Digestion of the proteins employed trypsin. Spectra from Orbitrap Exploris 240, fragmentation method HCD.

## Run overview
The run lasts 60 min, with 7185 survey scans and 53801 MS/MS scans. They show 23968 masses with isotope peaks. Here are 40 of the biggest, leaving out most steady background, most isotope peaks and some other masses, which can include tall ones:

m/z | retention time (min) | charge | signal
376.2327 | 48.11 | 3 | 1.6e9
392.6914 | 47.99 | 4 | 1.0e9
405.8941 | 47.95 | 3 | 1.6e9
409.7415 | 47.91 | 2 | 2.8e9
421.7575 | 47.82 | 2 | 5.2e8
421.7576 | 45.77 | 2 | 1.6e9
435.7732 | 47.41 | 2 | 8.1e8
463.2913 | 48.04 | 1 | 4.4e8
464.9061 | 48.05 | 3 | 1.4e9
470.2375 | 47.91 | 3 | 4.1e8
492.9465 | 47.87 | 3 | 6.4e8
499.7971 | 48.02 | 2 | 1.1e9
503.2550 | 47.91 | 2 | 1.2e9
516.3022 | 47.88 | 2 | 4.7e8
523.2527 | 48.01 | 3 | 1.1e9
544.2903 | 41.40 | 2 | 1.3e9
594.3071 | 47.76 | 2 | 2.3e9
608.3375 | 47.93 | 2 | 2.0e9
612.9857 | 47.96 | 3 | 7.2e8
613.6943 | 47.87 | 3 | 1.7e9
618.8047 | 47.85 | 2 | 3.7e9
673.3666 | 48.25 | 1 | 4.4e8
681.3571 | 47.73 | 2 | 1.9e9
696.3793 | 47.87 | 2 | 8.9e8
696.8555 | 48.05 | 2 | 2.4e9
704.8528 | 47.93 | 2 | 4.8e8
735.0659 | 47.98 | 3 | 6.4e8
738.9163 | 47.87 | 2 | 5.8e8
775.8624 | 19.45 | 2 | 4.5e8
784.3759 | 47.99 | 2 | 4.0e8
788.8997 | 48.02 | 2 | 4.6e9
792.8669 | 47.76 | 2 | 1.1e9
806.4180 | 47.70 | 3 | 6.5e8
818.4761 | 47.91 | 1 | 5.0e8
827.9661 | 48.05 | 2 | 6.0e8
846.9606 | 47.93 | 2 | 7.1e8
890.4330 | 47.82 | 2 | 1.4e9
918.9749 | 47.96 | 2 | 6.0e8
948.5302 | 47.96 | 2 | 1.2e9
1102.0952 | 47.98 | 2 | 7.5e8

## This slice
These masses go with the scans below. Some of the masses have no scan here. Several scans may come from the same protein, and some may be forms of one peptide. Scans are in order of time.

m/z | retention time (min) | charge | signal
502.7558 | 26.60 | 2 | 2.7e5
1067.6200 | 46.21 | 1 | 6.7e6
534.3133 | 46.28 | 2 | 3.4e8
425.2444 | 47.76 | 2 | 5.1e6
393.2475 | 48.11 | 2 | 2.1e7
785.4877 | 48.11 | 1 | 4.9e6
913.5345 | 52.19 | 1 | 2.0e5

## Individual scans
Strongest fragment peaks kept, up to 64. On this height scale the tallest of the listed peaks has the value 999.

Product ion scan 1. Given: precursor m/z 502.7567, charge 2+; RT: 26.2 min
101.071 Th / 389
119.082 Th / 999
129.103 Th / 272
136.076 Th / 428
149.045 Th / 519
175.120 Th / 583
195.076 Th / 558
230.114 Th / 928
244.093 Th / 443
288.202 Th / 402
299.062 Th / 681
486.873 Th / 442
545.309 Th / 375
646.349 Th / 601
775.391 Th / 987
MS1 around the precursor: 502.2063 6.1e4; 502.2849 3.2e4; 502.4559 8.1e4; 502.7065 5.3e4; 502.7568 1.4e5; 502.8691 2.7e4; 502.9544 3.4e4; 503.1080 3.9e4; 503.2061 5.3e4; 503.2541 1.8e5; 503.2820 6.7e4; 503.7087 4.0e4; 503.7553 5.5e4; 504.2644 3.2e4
Proposed peptides: {"TQETQEIR": "very likely, 85%"}
Identified fragments:
101.071 imm(Q)
175.120 y(1)
230.114 b(2)
288.202 y(2)
545.309 y(4)
646.349 y(5)
775.391 y(6)

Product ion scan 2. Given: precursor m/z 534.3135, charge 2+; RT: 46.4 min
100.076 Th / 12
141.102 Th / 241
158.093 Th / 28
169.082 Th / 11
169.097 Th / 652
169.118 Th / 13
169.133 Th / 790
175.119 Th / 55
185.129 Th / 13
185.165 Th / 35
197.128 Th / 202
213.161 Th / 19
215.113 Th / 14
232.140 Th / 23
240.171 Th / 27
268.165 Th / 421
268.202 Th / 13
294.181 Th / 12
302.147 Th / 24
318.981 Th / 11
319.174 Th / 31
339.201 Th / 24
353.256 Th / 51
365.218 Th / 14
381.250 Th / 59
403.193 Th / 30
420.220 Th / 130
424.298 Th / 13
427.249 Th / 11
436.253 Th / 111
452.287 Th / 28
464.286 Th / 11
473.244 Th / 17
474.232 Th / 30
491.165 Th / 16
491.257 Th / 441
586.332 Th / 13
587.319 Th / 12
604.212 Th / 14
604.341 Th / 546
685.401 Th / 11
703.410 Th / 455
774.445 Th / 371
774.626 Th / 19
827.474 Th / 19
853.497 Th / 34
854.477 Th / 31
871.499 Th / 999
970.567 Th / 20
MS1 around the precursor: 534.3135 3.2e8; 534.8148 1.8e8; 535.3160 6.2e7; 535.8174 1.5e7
Proposed peptides: {"PVPAVIATSGR": "very likely, 90%"}
From: DUF5666 domain-containing protein (EAY07_15830, A0AAW4AR97)
Identified fragments:
141.102 internal PA-28
158.093 y(1)-17
169.097 internal PA
169.133 a(2)
175.119 y(1)
185.129 internal IA
185.165 internal VI-28
197.128 b(2)
213.161 internal VI
215.113 y(2)-17
232.140 y(2)
268.165 internal VPA
294.181 b(3)
302.147 y(3)-17
319.174 y(3)
365.218 b(4)
381.250 internal PAVI
403.193 y(4)-17
420.220 y(4)
427.249 y(9)-18^2
436.253 y(9)^2
452.287 internal PAVIA
464.286 b(5)
473.244 y(5)-18
474.232 y(5)-17
491.257 y(5)
586.332 y(6)-18
587.319 y(6)-17
604.341 y(6)
685.401 y(7)-18
703.410 y(7)
774.445 y(8)
854.477 y(9)-17
871.499 y(9)
970.567 y(10)

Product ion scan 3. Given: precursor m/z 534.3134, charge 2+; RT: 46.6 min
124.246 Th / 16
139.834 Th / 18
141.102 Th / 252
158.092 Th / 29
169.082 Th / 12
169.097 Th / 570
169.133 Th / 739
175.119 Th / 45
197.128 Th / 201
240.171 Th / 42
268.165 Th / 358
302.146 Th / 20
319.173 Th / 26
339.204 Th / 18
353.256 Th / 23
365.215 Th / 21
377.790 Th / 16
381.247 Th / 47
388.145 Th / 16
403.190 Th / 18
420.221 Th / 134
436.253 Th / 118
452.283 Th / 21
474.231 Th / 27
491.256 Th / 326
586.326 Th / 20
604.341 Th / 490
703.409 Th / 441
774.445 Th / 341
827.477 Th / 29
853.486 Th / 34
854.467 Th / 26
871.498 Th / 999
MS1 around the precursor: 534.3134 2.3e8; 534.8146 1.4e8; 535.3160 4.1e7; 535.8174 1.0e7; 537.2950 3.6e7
Same precursor as scan 2 and at about the same time. Shared peaks include that scan's y(3), y(4), y(5), y(6), y(7), y(8), y(9) and y(9)^2.
Proposed peptides: {"PVPAVIATSGR": "very likely, 90%"}
From: DUF5666 domain-containing protein (EAY07_15830, A0AAW4AR97)
Identified fragments:
141.102 internal PA-28
158.092 y(1)-17
169.097 internal PA
169.133 a(2)
175.119 y(1)
197.128 b(2)
268.165 internal VPA
302.146 y(3)-17
319.173 y(3)
365.215 b(4)
381.247 internal PAVI
403.190 y(4)-17
420.221 y(4)
436.253 y(9)^2
452.283 internal PAVIA
474.231 y(5)-17
491.256 y(5)
586.326 y(6)-18
604.341 y(6)
703.409 y(7)
774.445 y(8)
853.486 y(9)-18
854.467 y(9)-17
871.498 y(9)

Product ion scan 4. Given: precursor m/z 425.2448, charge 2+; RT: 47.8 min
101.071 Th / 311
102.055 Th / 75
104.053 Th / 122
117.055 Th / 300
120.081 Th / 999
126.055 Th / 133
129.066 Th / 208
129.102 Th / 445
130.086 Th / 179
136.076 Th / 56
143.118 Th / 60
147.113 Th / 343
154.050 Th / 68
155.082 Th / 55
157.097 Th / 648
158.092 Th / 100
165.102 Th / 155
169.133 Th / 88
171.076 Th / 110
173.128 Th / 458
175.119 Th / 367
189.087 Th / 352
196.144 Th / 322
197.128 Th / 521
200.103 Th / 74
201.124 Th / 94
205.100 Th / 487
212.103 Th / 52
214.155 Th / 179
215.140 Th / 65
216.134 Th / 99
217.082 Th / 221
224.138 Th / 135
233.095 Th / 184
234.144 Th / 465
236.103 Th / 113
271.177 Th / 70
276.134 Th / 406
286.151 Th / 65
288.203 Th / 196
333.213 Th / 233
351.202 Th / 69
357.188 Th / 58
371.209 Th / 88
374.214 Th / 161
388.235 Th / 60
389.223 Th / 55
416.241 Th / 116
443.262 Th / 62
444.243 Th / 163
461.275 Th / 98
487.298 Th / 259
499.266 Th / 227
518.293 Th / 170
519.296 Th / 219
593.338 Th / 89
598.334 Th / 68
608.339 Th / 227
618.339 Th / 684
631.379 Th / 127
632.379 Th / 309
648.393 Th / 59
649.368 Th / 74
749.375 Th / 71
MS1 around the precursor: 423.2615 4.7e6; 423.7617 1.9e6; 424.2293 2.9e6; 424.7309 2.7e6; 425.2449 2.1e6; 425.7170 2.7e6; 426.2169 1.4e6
Proposed peptides: {"AGIFQSVK": "likely, 75%", "AGIFQVSK": "long shot, 5%"}
The peaks leave doubt about the order of one residue pair.
Identified fragments, assuming the first:
101.071 a(2)
120.081 imm(F)
129.066 b(2)
129.102 y(1)-18
130.086 y(1)-17
147.113 y(1)
214.155 a(3)
224.138 b(3)-18
333.213 y(3)
371.209 b(4)-18
389.223 b(4)
416.241 p-18^2
443.262 y(4)-18
444.243 y(4)-17
461.275 y(4)
499.266 b(5)-18
608.339 y(5)

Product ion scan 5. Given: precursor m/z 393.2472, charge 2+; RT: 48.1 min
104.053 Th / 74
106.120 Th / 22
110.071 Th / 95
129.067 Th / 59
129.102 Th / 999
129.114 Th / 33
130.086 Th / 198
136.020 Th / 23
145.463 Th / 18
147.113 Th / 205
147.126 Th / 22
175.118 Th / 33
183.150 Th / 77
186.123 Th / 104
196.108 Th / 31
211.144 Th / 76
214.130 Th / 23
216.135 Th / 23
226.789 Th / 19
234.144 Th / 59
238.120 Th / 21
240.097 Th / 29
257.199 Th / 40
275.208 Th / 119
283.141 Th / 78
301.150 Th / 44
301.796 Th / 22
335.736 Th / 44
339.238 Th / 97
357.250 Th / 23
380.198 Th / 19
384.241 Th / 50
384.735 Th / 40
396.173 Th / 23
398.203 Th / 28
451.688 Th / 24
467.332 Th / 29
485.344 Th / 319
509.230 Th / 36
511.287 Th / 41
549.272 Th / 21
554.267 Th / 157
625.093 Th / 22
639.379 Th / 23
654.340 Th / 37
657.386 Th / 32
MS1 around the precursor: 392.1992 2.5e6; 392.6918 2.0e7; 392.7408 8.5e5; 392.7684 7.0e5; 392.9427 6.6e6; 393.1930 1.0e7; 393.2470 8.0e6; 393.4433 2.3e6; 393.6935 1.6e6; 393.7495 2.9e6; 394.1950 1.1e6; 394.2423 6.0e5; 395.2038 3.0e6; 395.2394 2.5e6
Proposed peptides: {"QATPLKK": "very likely, 85%"}
Identified fragments:
129.102 y(1)-18
130.086 y(1)-17
147.113 y(1)
257.199 y(2)-18
275.208 y(2)
283.141 b(3)-18
301.150 b(3)
339.238 internal PLK
384.241 p-18^2
384.735 p-17^2
398.203 b(4)
467.332 y(4)-18
485.344 y(4)
511.287 b(5)
639.379 b(6)

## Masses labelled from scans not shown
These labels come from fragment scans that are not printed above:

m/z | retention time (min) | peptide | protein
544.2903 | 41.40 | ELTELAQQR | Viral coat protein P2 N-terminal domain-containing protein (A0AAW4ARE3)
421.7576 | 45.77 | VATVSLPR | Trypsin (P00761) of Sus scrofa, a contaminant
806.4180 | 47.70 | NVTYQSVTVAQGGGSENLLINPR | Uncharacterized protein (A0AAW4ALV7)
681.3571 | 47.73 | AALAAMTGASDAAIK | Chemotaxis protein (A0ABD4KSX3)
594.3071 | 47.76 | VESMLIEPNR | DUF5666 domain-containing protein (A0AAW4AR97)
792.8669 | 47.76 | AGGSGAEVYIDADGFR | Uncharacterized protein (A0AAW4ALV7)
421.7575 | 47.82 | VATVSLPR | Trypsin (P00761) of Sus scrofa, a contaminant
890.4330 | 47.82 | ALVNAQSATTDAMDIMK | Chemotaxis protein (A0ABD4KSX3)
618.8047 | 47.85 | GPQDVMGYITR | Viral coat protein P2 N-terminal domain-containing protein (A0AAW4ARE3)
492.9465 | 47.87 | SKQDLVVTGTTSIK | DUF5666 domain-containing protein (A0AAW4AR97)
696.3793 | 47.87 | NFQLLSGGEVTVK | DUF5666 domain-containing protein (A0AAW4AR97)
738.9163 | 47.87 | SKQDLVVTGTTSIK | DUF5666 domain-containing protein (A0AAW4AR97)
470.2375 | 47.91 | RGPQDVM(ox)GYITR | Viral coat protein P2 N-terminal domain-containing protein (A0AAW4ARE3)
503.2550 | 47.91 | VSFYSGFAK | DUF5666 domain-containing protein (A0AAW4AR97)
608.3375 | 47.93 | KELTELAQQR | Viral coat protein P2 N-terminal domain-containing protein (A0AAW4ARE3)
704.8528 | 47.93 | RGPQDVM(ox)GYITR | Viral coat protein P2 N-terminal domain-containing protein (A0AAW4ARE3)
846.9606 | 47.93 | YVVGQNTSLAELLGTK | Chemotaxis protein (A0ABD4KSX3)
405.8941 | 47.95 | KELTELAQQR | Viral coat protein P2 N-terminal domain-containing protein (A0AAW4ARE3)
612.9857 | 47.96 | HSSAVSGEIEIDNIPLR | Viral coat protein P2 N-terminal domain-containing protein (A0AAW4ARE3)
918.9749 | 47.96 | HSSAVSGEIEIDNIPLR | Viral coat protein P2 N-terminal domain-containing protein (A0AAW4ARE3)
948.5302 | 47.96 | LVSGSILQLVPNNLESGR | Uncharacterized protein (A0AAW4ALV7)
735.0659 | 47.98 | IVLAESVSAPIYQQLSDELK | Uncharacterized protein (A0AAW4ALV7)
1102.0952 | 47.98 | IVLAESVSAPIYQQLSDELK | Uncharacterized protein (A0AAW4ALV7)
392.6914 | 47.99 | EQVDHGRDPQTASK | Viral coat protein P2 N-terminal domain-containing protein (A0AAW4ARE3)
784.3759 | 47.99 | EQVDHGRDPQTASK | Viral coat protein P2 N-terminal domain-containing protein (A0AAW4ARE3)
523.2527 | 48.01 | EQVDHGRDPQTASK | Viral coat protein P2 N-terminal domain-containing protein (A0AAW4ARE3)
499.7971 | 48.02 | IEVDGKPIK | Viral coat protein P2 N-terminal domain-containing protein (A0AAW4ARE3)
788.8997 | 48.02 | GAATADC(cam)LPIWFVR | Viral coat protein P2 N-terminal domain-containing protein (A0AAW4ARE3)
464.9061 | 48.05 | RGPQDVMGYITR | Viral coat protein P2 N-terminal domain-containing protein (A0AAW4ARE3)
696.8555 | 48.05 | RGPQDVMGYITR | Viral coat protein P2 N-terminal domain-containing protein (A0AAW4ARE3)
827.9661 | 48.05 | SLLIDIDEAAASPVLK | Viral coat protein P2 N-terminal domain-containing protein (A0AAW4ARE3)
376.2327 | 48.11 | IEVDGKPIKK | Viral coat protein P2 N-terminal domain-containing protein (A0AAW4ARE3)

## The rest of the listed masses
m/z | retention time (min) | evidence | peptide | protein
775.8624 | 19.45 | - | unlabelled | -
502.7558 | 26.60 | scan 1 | TQETQEIR | -
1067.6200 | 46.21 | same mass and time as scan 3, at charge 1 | PVPAVIATSGR | DUF5666 domain-containing protein (A0AAW4AR97)
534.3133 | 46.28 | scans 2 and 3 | PVPAVIATSGR | DUF5666 domain-containing protein (A0AAW4AR97)
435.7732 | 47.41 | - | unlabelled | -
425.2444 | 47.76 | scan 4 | AGIFQSVK (uncertain) | -
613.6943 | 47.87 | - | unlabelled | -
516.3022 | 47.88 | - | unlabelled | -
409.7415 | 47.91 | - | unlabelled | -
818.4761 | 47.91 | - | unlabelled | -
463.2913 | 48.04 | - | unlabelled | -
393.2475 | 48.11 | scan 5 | QATPLKK | -
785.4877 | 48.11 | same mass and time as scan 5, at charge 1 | QATPLKK | -
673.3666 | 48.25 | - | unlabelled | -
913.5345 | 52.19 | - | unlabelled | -